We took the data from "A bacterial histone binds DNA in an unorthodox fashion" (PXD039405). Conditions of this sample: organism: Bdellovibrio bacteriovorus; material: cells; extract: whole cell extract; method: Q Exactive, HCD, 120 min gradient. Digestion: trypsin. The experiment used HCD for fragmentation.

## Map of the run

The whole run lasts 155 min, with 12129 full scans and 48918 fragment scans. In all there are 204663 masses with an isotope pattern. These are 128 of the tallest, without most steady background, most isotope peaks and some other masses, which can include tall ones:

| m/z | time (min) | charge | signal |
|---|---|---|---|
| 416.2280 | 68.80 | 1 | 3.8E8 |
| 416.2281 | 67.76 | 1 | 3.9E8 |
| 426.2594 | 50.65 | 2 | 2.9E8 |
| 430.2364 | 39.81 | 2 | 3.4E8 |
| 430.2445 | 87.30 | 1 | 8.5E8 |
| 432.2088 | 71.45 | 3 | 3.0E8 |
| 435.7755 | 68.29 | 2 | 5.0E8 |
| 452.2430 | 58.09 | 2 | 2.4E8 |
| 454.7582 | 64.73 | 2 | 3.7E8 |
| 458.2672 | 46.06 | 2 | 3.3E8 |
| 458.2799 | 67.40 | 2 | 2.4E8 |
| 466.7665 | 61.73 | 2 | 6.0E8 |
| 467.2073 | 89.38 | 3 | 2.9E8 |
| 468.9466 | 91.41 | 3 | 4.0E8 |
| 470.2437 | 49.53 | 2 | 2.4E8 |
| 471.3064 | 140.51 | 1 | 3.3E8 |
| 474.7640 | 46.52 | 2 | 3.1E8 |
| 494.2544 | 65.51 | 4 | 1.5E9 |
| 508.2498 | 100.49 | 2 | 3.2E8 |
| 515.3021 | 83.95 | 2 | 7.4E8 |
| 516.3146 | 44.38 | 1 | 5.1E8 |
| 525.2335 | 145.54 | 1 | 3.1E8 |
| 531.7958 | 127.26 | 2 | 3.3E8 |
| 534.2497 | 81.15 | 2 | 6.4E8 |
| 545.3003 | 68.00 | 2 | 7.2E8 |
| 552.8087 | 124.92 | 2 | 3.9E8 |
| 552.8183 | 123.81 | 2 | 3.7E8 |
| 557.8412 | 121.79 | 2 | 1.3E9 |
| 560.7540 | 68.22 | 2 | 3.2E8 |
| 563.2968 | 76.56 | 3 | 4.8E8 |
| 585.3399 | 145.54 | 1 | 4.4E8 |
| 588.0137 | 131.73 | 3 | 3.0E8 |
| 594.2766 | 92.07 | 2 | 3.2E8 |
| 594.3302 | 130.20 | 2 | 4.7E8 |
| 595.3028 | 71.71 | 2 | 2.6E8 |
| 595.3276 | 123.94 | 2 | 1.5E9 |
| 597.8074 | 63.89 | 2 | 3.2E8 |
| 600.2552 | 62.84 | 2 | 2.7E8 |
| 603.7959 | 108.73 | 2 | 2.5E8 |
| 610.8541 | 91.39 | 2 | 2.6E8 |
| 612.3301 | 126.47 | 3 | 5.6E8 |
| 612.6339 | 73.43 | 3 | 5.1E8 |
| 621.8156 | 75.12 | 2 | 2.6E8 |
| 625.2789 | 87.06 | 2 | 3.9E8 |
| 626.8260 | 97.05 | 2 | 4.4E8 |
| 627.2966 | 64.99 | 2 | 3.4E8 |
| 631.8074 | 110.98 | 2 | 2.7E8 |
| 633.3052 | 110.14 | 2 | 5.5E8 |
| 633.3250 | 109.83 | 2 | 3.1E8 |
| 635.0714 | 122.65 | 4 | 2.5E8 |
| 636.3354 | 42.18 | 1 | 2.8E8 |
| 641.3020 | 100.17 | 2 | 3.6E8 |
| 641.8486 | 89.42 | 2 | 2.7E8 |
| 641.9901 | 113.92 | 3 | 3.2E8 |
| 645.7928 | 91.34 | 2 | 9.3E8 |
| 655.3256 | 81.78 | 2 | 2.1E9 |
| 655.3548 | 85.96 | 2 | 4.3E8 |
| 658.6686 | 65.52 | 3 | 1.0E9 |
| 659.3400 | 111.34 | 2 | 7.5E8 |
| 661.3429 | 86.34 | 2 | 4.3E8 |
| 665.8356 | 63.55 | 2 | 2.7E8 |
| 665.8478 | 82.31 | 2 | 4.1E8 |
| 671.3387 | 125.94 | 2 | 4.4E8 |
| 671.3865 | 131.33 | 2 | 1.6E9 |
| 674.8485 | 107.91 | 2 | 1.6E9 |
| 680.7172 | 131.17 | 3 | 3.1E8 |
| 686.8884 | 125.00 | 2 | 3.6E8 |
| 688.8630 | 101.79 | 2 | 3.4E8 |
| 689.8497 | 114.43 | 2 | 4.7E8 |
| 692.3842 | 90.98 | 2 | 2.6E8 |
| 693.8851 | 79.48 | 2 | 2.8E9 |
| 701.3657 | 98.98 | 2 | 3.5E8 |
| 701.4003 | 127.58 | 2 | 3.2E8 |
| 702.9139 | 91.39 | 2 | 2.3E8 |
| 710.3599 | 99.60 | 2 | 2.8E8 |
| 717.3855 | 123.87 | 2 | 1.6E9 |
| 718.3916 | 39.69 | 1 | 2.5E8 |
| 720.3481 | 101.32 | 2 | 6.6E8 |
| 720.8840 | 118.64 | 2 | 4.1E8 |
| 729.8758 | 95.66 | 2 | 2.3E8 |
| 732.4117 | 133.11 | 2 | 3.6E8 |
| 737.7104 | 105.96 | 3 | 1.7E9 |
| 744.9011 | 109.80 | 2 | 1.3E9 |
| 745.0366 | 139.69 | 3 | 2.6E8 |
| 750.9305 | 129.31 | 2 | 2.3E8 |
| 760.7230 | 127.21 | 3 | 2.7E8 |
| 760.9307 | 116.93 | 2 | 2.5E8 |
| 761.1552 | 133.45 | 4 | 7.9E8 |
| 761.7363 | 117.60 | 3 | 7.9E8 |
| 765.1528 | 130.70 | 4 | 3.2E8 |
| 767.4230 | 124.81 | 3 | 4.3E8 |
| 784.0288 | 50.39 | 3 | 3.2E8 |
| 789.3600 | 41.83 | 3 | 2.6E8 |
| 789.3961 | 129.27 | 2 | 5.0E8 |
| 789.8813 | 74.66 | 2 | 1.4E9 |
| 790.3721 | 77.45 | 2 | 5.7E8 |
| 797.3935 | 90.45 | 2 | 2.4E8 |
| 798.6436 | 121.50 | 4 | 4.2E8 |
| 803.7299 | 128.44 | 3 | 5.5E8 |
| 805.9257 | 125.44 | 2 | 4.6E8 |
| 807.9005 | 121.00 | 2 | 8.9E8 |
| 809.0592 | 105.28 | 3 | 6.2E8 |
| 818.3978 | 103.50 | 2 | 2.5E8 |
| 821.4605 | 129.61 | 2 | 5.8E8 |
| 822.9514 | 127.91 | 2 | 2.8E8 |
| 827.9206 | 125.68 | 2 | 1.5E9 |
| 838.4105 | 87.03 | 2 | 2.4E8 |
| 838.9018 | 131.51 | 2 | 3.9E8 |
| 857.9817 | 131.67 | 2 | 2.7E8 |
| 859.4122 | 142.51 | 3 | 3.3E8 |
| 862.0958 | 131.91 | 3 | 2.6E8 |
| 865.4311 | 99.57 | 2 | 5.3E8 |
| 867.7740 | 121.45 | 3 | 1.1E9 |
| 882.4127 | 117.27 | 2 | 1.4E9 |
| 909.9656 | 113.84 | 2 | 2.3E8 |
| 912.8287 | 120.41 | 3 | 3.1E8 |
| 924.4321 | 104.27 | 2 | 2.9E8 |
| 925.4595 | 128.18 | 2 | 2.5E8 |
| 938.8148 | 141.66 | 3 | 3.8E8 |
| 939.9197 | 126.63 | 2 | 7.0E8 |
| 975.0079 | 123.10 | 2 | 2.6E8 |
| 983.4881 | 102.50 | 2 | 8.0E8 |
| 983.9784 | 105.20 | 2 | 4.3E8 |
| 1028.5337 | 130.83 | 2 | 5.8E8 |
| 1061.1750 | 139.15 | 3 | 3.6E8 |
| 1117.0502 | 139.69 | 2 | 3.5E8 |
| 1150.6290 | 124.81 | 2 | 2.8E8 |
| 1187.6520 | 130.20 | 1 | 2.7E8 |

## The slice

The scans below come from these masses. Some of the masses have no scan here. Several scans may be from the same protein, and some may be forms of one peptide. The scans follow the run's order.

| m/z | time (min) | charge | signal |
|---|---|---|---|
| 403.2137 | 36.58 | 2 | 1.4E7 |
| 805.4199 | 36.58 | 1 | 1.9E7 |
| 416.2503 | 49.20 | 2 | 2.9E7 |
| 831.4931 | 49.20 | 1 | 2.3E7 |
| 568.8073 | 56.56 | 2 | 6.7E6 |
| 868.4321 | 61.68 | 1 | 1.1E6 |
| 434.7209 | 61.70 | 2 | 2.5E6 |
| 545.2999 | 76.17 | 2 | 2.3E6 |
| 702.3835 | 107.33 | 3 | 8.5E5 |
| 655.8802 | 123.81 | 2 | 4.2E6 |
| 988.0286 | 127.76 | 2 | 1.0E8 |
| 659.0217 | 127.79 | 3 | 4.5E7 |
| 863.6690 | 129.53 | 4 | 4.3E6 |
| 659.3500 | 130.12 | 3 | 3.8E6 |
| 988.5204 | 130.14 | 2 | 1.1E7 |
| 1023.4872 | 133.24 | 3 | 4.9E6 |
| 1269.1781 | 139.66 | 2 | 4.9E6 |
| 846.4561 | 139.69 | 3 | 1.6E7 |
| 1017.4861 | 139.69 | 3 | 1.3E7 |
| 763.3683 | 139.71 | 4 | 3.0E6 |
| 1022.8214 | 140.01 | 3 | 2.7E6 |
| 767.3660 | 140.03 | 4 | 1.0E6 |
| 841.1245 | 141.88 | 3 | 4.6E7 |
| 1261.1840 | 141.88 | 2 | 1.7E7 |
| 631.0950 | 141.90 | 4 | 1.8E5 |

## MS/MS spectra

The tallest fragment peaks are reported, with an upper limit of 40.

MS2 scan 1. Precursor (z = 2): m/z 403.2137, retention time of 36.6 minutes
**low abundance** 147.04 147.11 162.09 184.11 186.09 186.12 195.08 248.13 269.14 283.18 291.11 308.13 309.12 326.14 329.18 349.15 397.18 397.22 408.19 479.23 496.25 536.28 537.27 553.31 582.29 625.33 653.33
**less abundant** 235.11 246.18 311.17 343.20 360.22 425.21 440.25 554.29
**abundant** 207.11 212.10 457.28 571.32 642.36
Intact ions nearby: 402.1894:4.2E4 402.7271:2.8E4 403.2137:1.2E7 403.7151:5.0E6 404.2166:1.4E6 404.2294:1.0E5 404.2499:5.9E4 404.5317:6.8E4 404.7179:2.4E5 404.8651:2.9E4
Annotated peaks: 147.11 = y1 +K, 246.18 = y2 +V, 360.22 = y3 +N, 457.28 = y4 +P, 571.32 = y5 +N, 642.36 = y6 +A, 235.11 = b2 +YA, 349.15 = b3 +N, 343.20 = y3-NH3, 440.25 = y4-NH3, 554.29 = y5-NH3, 625.33 = y6-NH3, 207.11 = a2, 184.11 = int(NP-CO), 186.09 = int(AN), 212.10 = int(NP), 311.17 = int(PNV), 326.14 = int(NPN), 425.21 = int(NPNV)
Ranked matches:
* YANPNVK, probability 99%
From: Malate dehydrogenase (mdh, P61973)

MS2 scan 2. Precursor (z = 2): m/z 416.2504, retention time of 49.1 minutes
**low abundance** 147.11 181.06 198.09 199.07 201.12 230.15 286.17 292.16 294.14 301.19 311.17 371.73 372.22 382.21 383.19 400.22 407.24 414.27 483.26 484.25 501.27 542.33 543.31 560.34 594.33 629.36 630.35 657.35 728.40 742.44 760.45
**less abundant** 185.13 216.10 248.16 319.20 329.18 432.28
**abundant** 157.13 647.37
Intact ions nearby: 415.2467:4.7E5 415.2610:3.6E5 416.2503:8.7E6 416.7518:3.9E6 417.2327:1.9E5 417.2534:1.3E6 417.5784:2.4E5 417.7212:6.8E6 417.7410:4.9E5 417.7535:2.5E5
Annotated peaks: 147.11 = y1 +K, 248.16 = y2 +T, 319.20 = y3 +A, 432.28 = y4 +L, 560.34 = y5 +Q, 647.37 = y6 +S, 760.45 = y7 +L, 185.13 = b2 +AL, 400.22 = b4 +SQ, 230.15 = y2-H2O, 301.19 = y3-H2O, 414.27 = y4-H2O, 542.33 = y5-H2O, 543.31 = y5-NH3, 629.36 = y6-H2O, 742.44 = y7-H2O, 371.73 = y7-H2O 2+, 382.21 = b4-H2O, 383.19 = b4-NH3, 157.13 = a2, 372.22 = a4, 407.24 = p-H2O 2+, 198.09 = int(SQ-H2O), 201.12 = int(LS), 216.10 = int(SQ), 286.17 = int(LAT), 311.17 = int(LSQ-H2O), 329.18 = int(LSQ)
Ranked matches:
* ALSQLATK, probability 99%
From: Malate dehydrogenase (mdh, P61973)

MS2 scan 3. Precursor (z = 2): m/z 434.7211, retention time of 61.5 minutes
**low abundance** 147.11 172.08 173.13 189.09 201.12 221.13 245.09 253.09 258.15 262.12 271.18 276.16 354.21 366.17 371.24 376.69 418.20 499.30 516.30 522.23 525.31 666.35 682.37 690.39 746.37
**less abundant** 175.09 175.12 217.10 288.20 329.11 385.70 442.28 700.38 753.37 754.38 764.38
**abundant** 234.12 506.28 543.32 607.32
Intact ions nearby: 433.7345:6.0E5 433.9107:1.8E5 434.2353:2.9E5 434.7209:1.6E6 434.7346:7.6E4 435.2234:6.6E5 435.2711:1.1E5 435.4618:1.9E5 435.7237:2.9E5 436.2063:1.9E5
Annotated peaks: 175.12 = y1 +R, 288.20 = y2 +L, 506.28 = y4 +AM(ox), 607.32 = y5 +T, 262.12 = b2 +NF, 271.18 = y2-NH3, 371.24 = y3-CH4SO, 442.28 = y4-CH4SO, 543.32 = y5-CH4SO, 690.39 = y6-CH4SO, 245.09 = b2-NH3, 234.12 = a2
Ranked matches:
* NFTAM(ox)LR, probability 99%
From: Malate dehydrogenase (mdh, P61973)

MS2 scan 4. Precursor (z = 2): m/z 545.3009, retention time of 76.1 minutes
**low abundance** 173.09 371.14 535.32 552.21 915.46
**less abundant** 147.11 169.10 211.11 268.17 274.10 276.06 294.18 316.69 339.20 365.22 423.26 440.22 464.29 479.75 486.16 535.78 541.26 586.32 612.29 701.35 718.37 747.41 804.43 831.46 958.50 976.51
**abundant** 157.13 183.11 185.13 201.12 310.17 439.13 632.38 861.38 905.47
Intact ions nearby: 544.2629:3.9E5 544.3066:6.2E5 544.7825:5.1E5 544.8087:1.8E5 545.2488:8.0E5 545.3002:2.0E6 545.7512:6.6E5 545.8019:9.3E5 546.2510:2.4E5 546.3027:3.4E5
Annotated peaks: 147.11 = y1 +K, 294.18 = y2 +F, 365.22 = y3 +A, 464.29 = y4 +V, 535.32 = y5 +A, 268.17 = y5 2+, 632.38 = y6 +P, 316.69 = y6 2+, 747.41 = y7 +D, 804.43 = y8 +G, 905.47 = y9 +T, 976.51 = y10 +A, 185.13 = b2 +IA, 958.50 = y10-H2O, 479.75 = y10-H2O 2+, 440.22 = b5-H2O, 157.13 = a2, 169.10 = int(PA), 173.09 = int(AT), 274.10 = int(TGD), 339.20 = int(PAVA)
Ranked matches:
* IATGDPAVAFK, probability 99%
From: Malate dehydrogenase (mdh, P61973)

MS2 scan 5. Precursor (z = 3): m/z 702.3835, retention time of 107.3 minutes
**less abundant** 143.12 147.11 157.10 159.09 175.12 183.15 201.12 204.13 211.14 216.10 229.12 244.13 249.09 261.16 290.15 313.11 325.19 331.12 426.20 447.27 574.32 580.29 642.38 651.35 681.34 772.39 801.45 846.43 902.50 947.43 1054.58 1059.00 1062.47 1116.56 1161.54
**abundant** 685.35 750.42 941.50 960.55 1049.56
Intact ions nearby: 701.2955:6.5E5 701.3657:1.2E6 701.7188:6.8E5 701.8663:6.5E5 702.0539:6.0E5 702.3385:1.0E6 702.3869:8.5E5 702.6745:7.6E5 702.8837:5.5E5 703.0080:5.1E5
Annotated peaks: 147.11 = y1 +K, 204.13 = y2 +G, 574.32 = y6, 801.45 = y8 +VQ, 902.50 = y9 +T, 1049.56 = y10 +F, 244.13 = b2 +KD, 642.38 = b6, 941.50 = b9 +NGQ, 1054.58 = b10 +I, 685.35 = y7-NH3
Ranked matches:
* KDLLTANGQIFTVQGEAIGK at M+2, probability 75%
* KDLLTAN(deam)GQIFTVQGEAIGK at M+1, probability 10%
The 1 Da shift has two readings: isotope or deamidation.
From: Malate dehydrogenase (mdh, P61973)

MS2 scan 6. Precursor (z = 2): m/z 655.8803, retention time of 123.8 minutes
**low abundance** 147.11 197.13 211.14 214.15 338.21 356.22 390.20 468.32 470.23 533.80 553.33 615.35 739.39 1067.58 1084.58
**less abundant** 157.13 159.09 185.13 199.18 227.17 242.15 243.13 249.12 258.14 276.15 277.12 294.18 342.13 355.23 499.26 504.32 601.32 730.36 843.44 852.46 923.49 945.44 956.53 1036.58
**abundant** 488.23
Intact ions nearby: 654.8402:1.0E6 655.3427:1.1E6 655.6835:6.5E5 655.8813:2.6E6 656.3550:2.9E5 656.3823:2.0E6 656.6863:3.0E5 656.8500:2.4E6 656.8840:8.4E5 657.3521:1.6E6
Annotated peaks: 147.11 = y1 +K, 276.15 = y2 +E, 488.23 = y4 +PD, 601.32 = y5 +I, 730.36 = y6 +E, 843.44 = y7 +L, 956.53 = y8 +L, 1084.58 = y9 +Q, 227.17 = b2 +IL, 355.23 = b3 +Q, 468.32 = b4 +L, 258.14 = y2-H2O, 470.23 = y4-H2O, 533.80 = y9-H2O 2+, 338.21 = b3-NH3, 199.18 = a2, 211.14 = int(IP), 214.15 = int(LQ-CO), 242.15 = int(LQ), 243.13 = int(LE), 342.13 = int(PDE), 356.22 = int(LLE)
Ranked matches:
* ILQLLEIPDEK, probability 99%
From: Malate dehydrogenase (mdh, P61973)

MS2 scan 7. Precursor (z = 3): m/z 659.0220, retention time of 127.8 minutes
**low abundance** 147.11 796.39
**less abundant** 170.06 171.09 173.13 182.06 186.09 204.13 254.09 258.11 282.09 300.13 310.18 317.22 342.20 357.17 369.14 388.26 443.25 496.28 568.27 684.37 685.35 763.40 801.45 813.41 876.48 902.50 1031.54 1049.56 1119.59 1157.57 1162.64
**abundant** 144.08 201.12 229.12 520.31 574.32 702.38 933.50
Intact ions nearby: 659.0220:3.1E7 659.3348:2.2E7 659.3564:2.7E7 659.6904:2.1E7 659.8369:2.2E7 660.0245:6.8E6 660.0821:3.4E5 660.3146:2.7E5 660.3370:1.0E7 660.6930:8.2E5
Annotated peaks: 147.11 = y1 +K, 204.13 = y2 +G, 317.22 = y3 +I, 388.26 = y4 +A, 574.32 = y6 +GE, 702.38 = y7 +Q, 801.45 = y8 +V, 902.50 = y9 +T, 1049.56 = y10 +F, 1162.64 = y11 +I, 229.12 = b2 +DL, 342.20 = b3 +L, 443.25 = b4 +T, 685.35 = b7 +ANG, 813.41 = b8 +Q, 684.37 = y7-H2O, 1031.54 = y10-H2O, 496.28 = b5-H2O, 796.39 = b8-NH3, 201.12 = a2, 186.09 = int(AN), 258.11 = int(GEA), 300.13 = int(NGQ)
Ranked matches:
* DLLTANGQIFTVQGEAIGK, probability 99%
From: Malate dehydrogenase (mdh, P61973)

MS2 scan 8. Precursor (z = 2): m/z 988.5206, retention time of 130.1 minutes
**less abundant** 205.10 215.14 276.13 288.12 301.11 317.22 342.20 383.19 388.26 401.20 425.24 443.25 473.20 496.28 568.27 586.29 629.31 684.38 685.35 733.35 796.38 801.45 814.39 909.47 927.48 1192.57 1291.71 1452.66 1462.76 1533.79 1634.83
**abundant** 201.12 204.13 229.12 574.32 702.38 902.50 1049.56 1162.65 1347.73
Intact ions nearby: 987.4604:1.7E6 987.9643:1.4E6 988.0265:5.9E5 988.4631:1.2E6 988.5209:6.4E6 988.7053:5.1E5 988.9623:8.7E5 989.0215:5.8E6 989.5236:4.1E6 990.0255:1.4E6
Compared with scan 7, the neutral mass is about 0.98 Da heavier. Shared peaks include that scan's y3, y4, y6, y7, y8, y9, y10 and y11. Moved by the same mass: that scan's b8 to 814.39.
Annotated peaks: 204.13 = y2 +GK, 317.22 = y3 +I, 388.26 = y4 +A, 574.32 = y6 +GE, 702.38 = y7 +Q, 801.45 = y8 +V, 902.50 = y9 +T, 1049.56 = y10 +F, 1162.65 = y11 +I, 1347.73 = y13 +GQ, 1462.76 = y14 +N(deam), 1533.79 = y15 +A, 1634.83 = y16 +T, 229.12 = b2 +DL, 342.20 = b3 +L, 443.25 = b4 +T, 629.31 = b6 +AN(deam), 814.39 = b8 +GQ, 927.48 = b9 +I, 685.35 = y7-NH3, 425.24 = b4-H2O, 496.28 = b5-H2O, 796.38 = b8-H2O, 909.47 = b9-H2O, 201.12 = a2, 215.14 = int(LT), 288.12 = int(TAN(deam)), 301.11 = int(N(deam)GQ), 401.20 = int(LTAN(deam))
Ranked matches:
* DLLTAN(deam)GQIFTVQGEAIGK, probability 99%
From: Malate dehydrogenase (mdh, P61973)

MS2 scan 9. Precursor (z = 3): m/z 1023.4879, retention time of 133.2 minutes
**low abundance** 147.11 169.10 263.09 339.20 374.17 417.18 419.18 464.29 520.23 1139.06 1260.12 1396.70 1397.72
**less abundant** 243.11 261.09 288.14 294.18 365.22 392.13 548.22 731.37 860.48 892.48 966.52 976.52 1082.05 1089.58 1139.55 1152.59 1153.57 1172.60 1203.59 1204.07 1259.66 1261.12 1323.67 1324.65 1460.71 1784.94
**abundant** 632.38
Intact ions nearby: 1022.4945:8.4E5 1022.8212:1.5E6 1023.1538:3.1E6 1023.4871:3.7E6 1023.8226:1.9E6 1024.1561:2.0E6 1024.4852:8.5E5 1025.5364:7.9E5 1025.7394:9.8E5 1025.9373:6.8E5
Annotated peaks: 147.11 = y1 +K, 294.18 = y2 +F, 365.22 = y3 +A, 464.29 = y4 +V, 632.38 = y6 +PA, 976.52 = y10, 1089.58 = y11 +I, 1323.67 = y13 +SM(ox), 1460.71 = y14 +H, 892.48 = y17 2+ +PLL, 1139.06 = y21 2+, 1203.59 = y22 2+ +E, 1260.12 = y23 2+ +L, 1324.65 = y24 2+ +E, 288.14 = b3 +GVM, 419.18 = b4 +M, 548.22 = b5 +E, 1259.66 = y13-CH4SO, 520.23 = a5, 169.10 = int(PA), 261.09 = int(ME), 263.09 = int(MM), 339.20 = int(PAVA), 374.17 = int(MEL), 392.13 = int(MME), 1139.55 = y21 2+ isotope
Ranked matches:
* GVMMELEDC(cam)AFPLLHSM(ox)IATGDPAVAFK at M+2, probability 99%
From: Malate dehydrogenase (mdh, P61973)

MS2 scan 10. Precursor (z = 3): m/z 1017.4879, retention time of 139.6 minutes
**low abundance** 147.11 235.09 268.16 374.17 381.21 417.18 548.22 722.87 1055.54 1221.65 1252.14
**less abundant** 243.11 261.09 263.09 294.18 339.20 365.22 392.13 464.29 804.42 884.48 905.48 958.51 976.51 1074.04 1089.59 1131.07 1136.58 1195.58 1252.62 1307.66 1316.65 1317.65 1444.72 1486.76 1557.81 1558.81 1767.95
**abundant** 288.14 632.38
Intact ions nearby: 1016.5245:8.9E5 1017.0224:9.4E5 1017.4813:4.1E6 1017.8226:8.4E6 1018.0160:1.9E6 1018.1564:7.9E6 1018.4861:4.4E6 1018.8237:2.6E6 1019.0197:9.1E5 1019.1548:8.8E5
Relative to scan 4, the neutral mass is about 1960.85 Da heavier. The peaks in common include that scan's y2, y3, y4, y5 2+, y6, y8, y9 and y10.
Annotated peaks: 147.11 = y1 +K, 294.18 = y2 +F, 365.22 = y3 +A, 464.29 = y4 +V, 268.16 = y5 2+ +A, 632.38 = y6 +P, 804.42 = y8 +GD, 905.48 = y9 +T, 976.51 = y10 +A, 1089.59 = y11 +I, 1307.66 = y13 +SM, 1444.72 = y14 +H, 722.87 = y14 2+, 1557.81 = y15 +L, 1767.95 = y17 +PL, 884.48 = y17 2+, 1131.07 = y21 2+, 1195.58 = y22 2+ +E, 1316.65 = y24 2+ +EL, 288.14 = b3 +GVM, 548.22 = b5 +ME, 235.09 = int(MM-CO), 261.09 = int(ME), 263.09 = int(MM), 339.20 = int(PAVA), 374.17 = int(MEL), 392.13 = int(MME), 1558.81 = y15 isotope
Ranked matches:
* GVMMELEDC(cam)AFPLLHSMIATGDPAVAFK, probability 99%
From: Malate dehydrogenase (mdh, P61973)

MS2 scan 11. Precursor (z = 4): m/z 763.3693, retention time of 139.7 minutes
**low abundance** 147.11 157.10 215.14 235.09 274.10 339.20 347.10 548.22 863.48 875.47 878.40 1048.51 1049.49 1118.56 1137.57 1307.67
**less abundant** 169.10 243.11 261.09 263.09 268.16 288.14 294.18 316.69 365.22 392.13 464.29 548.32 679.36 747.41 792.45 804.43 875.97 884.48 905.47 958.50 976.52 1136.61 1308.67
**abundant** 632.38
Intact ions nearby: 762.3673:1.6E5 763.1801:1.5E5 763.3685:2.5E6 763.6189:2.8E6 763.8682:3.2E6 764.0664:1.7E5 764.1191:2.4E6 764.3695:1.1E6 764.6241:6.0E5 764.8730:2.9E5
Same neutral mass as scan 10, at another charge and at about the same time. Shared peaks include scan 10's y4, y5 2+, y6, y8, y9, y10, y13 and y17 2+.
Annotated peaks: 147.11 = y1 +K, 294.18 = y2 +F, 365.22 = y3 +A, 464.29 = y4 +V, 268.16 = y5 2+ +A, 632.38 = y6 +P, 316.69 = y6 2+, 747.41 = y7 +D, 804.43 = y8 +G, 905.47 = y9 +T, 976.52 = y10 +A, 1307.67 = y13 +SMI, 884.48 = y17 2+, 157.10 = b2 +GV, 288.14 = b3 +M, 548.22 = b5 +ME, 958.50 = y10-H2O, 875.47 = y17-H2O 2+, 875.97 = y17-NH3 2+, 169.10 = int(PA), 235.09 = int(MM-CO), 261.09 = int(ME), 263.09 = int(MM), 274.10 = int(TGD), 339.20 = int(PAVA), 347.10 = int(DC(cam)A), 392.13 = int(MME), 548.32 = int(PLLHS), 679.36 = int(PLLHSM), 1308.67 = y13 isotope
Ranked matches:
* GVMMELEDC(cam)AFPLLHSMIATGDPAVAFK, probability 99%
From: Malate dehydrogenase (mdh, P61973)

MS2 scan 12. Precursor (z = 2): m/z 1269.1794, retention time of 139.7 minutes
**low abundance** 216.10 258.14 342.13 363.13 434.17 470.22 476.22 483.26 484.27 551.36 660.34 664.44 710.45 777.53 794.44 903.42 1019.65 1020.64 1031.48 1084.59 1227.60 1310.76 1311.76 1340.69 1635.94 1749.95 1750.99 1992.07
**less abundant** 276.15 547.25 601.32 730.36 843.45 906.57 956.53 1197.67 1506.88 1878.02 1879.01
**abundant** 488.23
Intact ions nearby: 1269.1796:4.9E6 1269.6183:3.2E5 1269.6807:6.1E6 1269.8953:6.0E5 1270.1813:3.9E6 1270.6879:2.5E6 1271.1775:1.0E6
Relative to scan 6, the neutral mass is about 1226.60 Da heavier. The peaks in common include scan 6's y2, y4, y5, y6, y7, y8 and y9.
Annotated peaks: 276.15 = y2 +EK, 488.23 = y4 +PD, 601.32 = y5 +I, 730.36 = y6 +E, 843.45 = y7 +L, 956.53 = y8 +L, 1084.59 = y9 +Q, 1197.67 = y10 +L, 1310.76 = y11 +I, 1506.88 = y13 +PV, 1749.95 = y15 +DQ, 1878.02 = y17 +GA, 547.25 = b6, 660.34 = b7 +L, 903.42 = b10 +GAD, 1031.48 = b11 +Q, 1227.60 = b13 +PV, 1340.69 = b14 +I, 258.14 = y2-H2O, 470.22 = y4-H2O, 483.26 = b6-CH4SO, 216.10 = int(ASG), 342.13 = int(PDE), 363.13 = int(SGAM(ox)), 551.36 = int(PVILQ), 664.44 = int(PVILQL), 1311.76 = y11 isotope, 1879.01 = y17 isotope
Ranked matches:
* IASGAM(ox)LGADQPVILQLLEIPDEK, probability 98%
From: Malate dehydrogenase (mdh, P61973)

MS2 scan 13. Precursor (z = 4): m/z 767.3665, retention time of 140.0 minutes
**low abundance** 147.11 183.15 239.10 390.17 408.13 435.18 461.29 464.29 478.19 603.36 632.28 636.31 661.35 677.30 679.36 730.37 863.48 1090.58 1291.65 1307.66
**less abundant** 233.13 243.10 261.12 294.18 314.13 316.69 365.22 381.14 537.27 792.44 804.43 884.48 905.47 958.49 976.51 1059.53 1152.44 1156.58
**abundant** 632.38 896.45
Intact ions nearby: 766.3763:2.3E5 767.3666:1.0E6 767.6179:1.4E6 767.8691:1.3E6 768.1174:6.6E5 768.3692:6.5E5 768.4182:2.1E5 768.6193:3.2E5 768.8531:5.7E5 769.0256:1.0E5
Against scan 11, the neutral mass is about 15.99 Da heavier. Shared peaks include that scan's y4, y6, y6 2+, y8, y9, y10, y13 and y17 2+.
Annotated peaks: 147.11 = y1 +K, 294.18 = y2 +F, 365.22 = y3 +A, 464.29 = y4 +V, 632.38 = y6 +PA, 316.69 = y6 2+, 804.43 = y8 +GD, 905.47 = y9 +T, 976.51 = y10 +A, 1307.66 = y13 +SMI, 884.48 = y17 2+, 435.18 = b4, 677.30 = b6 +EL, 1152.44 = b10, 730.37 = y7-NH3, 958.49 = y10-H2O, 390.17 = int(M(ox)EL), 408.13 = int(MM(ox)E), 461.29 = int(PLLH), 679.36 = int(PLLHSM)
Ranked matches:
* GVMM(ox)ELEDC(cam)AFPLLHSMIATGDPAVAFK, probability 50%
* GVM(ox)MELEDC(cam)AFPLLHSMIATGDPAVAFK, probability 35%
The site of the modification is ambiguous.
From: Malate dehydrogenase (mdh, P61973)

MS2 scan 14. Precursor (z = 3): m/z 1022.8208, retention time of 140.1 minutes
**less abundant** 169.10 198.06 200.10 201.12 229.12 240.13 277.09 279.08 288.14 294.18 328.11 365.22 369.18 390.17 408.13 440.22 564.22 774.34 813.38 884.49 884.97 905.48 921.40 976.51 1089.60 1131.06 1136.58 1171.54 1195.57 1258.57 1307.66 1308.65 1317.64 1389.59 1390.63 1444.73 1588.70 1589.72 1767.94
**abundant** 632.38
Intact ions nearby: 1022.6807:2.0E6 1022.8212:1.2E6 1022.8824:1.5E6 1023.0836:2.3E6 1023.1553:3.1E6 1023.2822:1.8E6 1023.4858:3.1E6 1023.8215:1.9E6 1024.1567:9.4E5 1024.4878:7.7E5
Relative to scan 11, the neutral mass is about 15.99 Da heavier. Recurring here: scan 11's b3, y2, y3, y6, y9, y10, y13 and y17 2+. Shifted by that mass: scan 11's b5 to 564.22.
Annotated peaks: 294.18 = y2 +FK, 365.22 = y3 +A, 632.38 = y6 +PAV, 905.48 = y9 +TGD, 976.51 = y10 +A, 1089.60 = y11 +I, 1307.66 = y13 +SM, 1444.73 = y14 +H, 1767.94 = y17 +PLL, 884.49 = y17 2+, 1131.06 = y21 2+, 1195.57 = y22 2+ +E, 288.14 = b3 +GVM, 564.22 = b5 +M(ox)E, 169.10 = int(PA), 277.09 = int(M(ox)E), 279.08 = int(MM(ox)), 390.17 = int(M(ox)EL), 408.13 = int(MM(ox)E)
Ranked matches:
* GVMM(ox)ELEDC(cam)AFPLLHSMIATGDPAVAFK, probability 80%
* GVM(ox)MELEDC(cam)AFPLLHSMIATGDPAVAFK, probability 5%
The site of the modification is ambiguous.
From: Malate dehydrogenase (mdh, P61973)

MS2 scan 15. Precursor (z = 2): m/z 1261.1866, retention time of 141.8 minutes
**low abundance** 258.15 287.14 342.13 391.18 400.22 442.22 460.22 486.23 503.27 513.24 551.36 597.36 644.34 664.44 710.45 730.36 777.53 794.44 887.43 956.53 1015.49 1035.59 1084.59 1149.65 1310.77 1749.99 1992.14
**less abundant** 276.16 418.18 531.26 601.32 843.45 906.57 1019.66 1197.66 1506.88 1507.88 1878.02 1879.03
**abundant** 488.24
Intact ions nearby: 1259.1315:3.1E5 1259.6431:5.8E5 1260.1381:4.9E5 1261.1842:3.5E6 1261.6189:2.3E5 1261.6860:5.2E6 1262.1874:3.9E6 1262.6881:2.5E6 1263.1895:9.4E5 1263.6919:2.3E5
Compared with scan 12, the neutral mass is about 15.99 Da lighter. The peaks in common include scan 12's y5, y6, y7, y8, y9, y10, y13 and y17. Moved by the same mass: that scan's b6 to 531.26, b7 to 644.34, b10 to 887.43, b11 to 1015.49.
Annotated peaks: 276.16 = y2 +EK, 391.18 = y3 +D, 488.24 = y4 +P, 601.32 = y5 +I, 730.36 = y6 +E, 843.45 = y7 +L, 956.53 = y8 +L, 1084.59 = y9 +Q, 1197.66 = y10 +L, 1506.88 = y13 +PVI, 1878.02 = y17, 400.22 = b5, 531.26 = b6 +M, 644.34 = b7 +L, 887.43 = b10 +GAD, 1015.49 = b11 +Q, 258.15 = y2-H2O, 503.27 = a6, 287.14 = int(ASGA), 342.13 = int(PDE), 551.36 = int(PVILQ), 664.44 = int(PVILQL), 1507.88 = y13 isotope, 1879.03 = y17 isotope
Ranked matches:
* IASGAMLGADQPVILQLLEIPDEK, probability 99%
From: Malate dehydrogenase (mdh, P61973)

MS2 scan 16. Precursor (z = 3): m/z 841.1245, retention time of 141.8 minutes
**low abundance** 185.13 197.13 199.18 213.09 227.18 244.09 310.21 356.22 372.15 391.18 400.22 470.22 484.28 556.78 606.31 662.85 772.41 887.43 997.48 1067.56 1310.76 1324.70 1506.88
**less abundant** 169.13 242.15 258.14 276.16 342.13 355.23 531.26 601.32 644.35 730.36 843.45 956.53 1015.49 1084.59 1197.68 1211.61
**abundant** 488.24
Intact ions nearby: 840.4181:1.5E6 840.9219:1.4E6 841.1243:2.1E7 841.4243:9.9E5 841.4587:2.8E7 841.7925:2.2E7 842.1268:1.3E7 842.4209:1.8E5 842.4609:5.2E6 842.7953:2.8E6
Same neutral mass as scan 15, in a different charge state and at about the same time. The peaks in common include that scan's y4, y5, y6, y7, y8, y9, y10 and y13.
Annotated peaks: 276.16 = y2 +EK, 391.18 = y3 +D, 488.24 = y4 +P, 601.32 = y5 +I, 730.36 = y6 +E, 843.45 = y7 +L, 956.53 = y8 +L, 1084.59 = y9 +Q, 1197.68 = y10 +L, 1310.76 = y11 +I, 1506.88 = y13 +PV, 185.13 = b2 +IA, 400.22 = b5 +SGA, 531.26 = b6 +M, 644.35 = b7 +L, 772.41 = b9 +GA, 887.43 = b10 +D, 1015.49 = b11 +Q, 1211.61 = b13 +PV, 1324.70 = b14 +I, 258.14 = y2-H2O, 470.22 = y4-H2O, 1067.56 = y9-NH3, 997.48 = b11-H2O, 169.13 = int(PV-CO), 197.13 = int(PV), 199.18 = int(IL-CO), 213.09 = int(PD), 227.18 = int(IL), 242.15 = int(LQ), 244.09 = int(DQ), 310.21 = int(PVI), 342.13 = int(PDE), 355.23 = int(ILQ), 356.22 = int(LLE), 372.15 = int(GADQ), 484.28 = int(QLLE)
Ranked matches:
* IASGAMLGADQPVILQLLEIPDEK, probability 99%
From: Malate dehydrogenase (mdh, P61973)

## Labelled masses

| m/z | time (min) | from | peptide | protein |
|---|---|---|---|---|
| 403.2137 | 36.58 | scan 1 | YANPNVK | mdh |
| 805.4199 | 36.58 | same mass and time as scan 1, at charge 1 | YANPNVK | mdh |
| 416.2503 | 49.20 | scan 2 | ALSQLATK | mdh |
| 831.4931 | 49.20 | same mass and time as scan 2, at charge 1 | ALSQLATK | mdh |
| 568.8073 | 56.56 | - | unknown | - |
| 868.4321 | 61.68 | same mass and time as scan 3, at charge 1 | NFTAM(ox)LR | mdh |
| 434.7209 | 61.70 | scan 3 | NFTAM(ox)LR | mdh |
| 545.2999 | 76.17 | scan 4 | IATGDPAVAFK | mdh |
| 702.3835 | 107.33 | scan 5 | KDLLTANGQIFTVQGEAIGK at M+2 (uncertain) | mdh |
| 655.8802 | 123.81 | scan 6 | ILQLLEIPDEK | mdh |
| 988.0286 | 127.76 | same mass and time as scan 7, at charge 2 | DLLTANGQIFTVQGEAIGK | mdh |
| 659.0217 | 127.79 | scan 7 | DLLTANGQIFTVQGEAIGK | mdh |
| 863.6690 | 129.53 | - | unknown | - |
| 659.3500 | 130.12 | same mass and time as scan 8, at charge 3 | DLLTAN(deam)GQIFTVQGEAIGK | mdh |
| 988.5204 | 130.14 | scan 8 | DLLTAN(deam)GQIFTVQGEAIGK | mdh |
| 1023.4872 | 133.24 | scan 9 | GVMMELEDC(cam)AFPLLHSM(ox)IATGDPAVAFK at M+2 | mdh |
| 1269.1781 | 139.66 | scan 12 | IASGAM(ox)LGADQPVILQLLEIPDEK | mdh |
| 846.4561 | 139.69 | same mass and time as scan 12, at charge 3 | IASGAM(ox)LGADQPVILQLLEIPDEK | mdh |
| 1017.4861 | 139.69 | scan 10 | GVMMELEDC(cam)AFPLLHSMIATGDPAVAFK | mdh |
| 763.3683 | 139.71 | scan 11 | GVMMELEDC(cam)AFPLLHSMIATGDPAVAFK | mdh |
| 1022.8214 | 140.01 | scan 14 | GVMM(ox)ELEDC(cam)AFPLLHSMIATGDPAVAFK (site uncertain) | mdh |
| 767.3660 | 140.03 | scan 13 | GVMM(ox)ELEDC(cam)AFPLLHSMIATGDPAVAFK (site uncertain) | mdh |
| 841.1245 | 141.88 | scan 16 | IASGAMLGADQPVILQLLEIPDEK | mdh |
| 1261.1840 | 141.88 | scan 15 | IASGAMLGADQPVILQLLEIPDEK | mdh |
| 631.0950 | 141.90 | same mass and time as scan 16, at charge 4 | IASGAMLGADQPVILQLLEIPDEK | mdh |

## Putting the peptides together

- Scans 1, 2, 3, 4, 5, 6, 7, 8, 9, 10, 11, 12, 13, 14, 15 and 16: 9 peptides of Malate dehydrogenase (mdh, P61973). These scans cover residues 24-47, 54-81, 101-127, 156-162 and 168-175 of its 335 residues.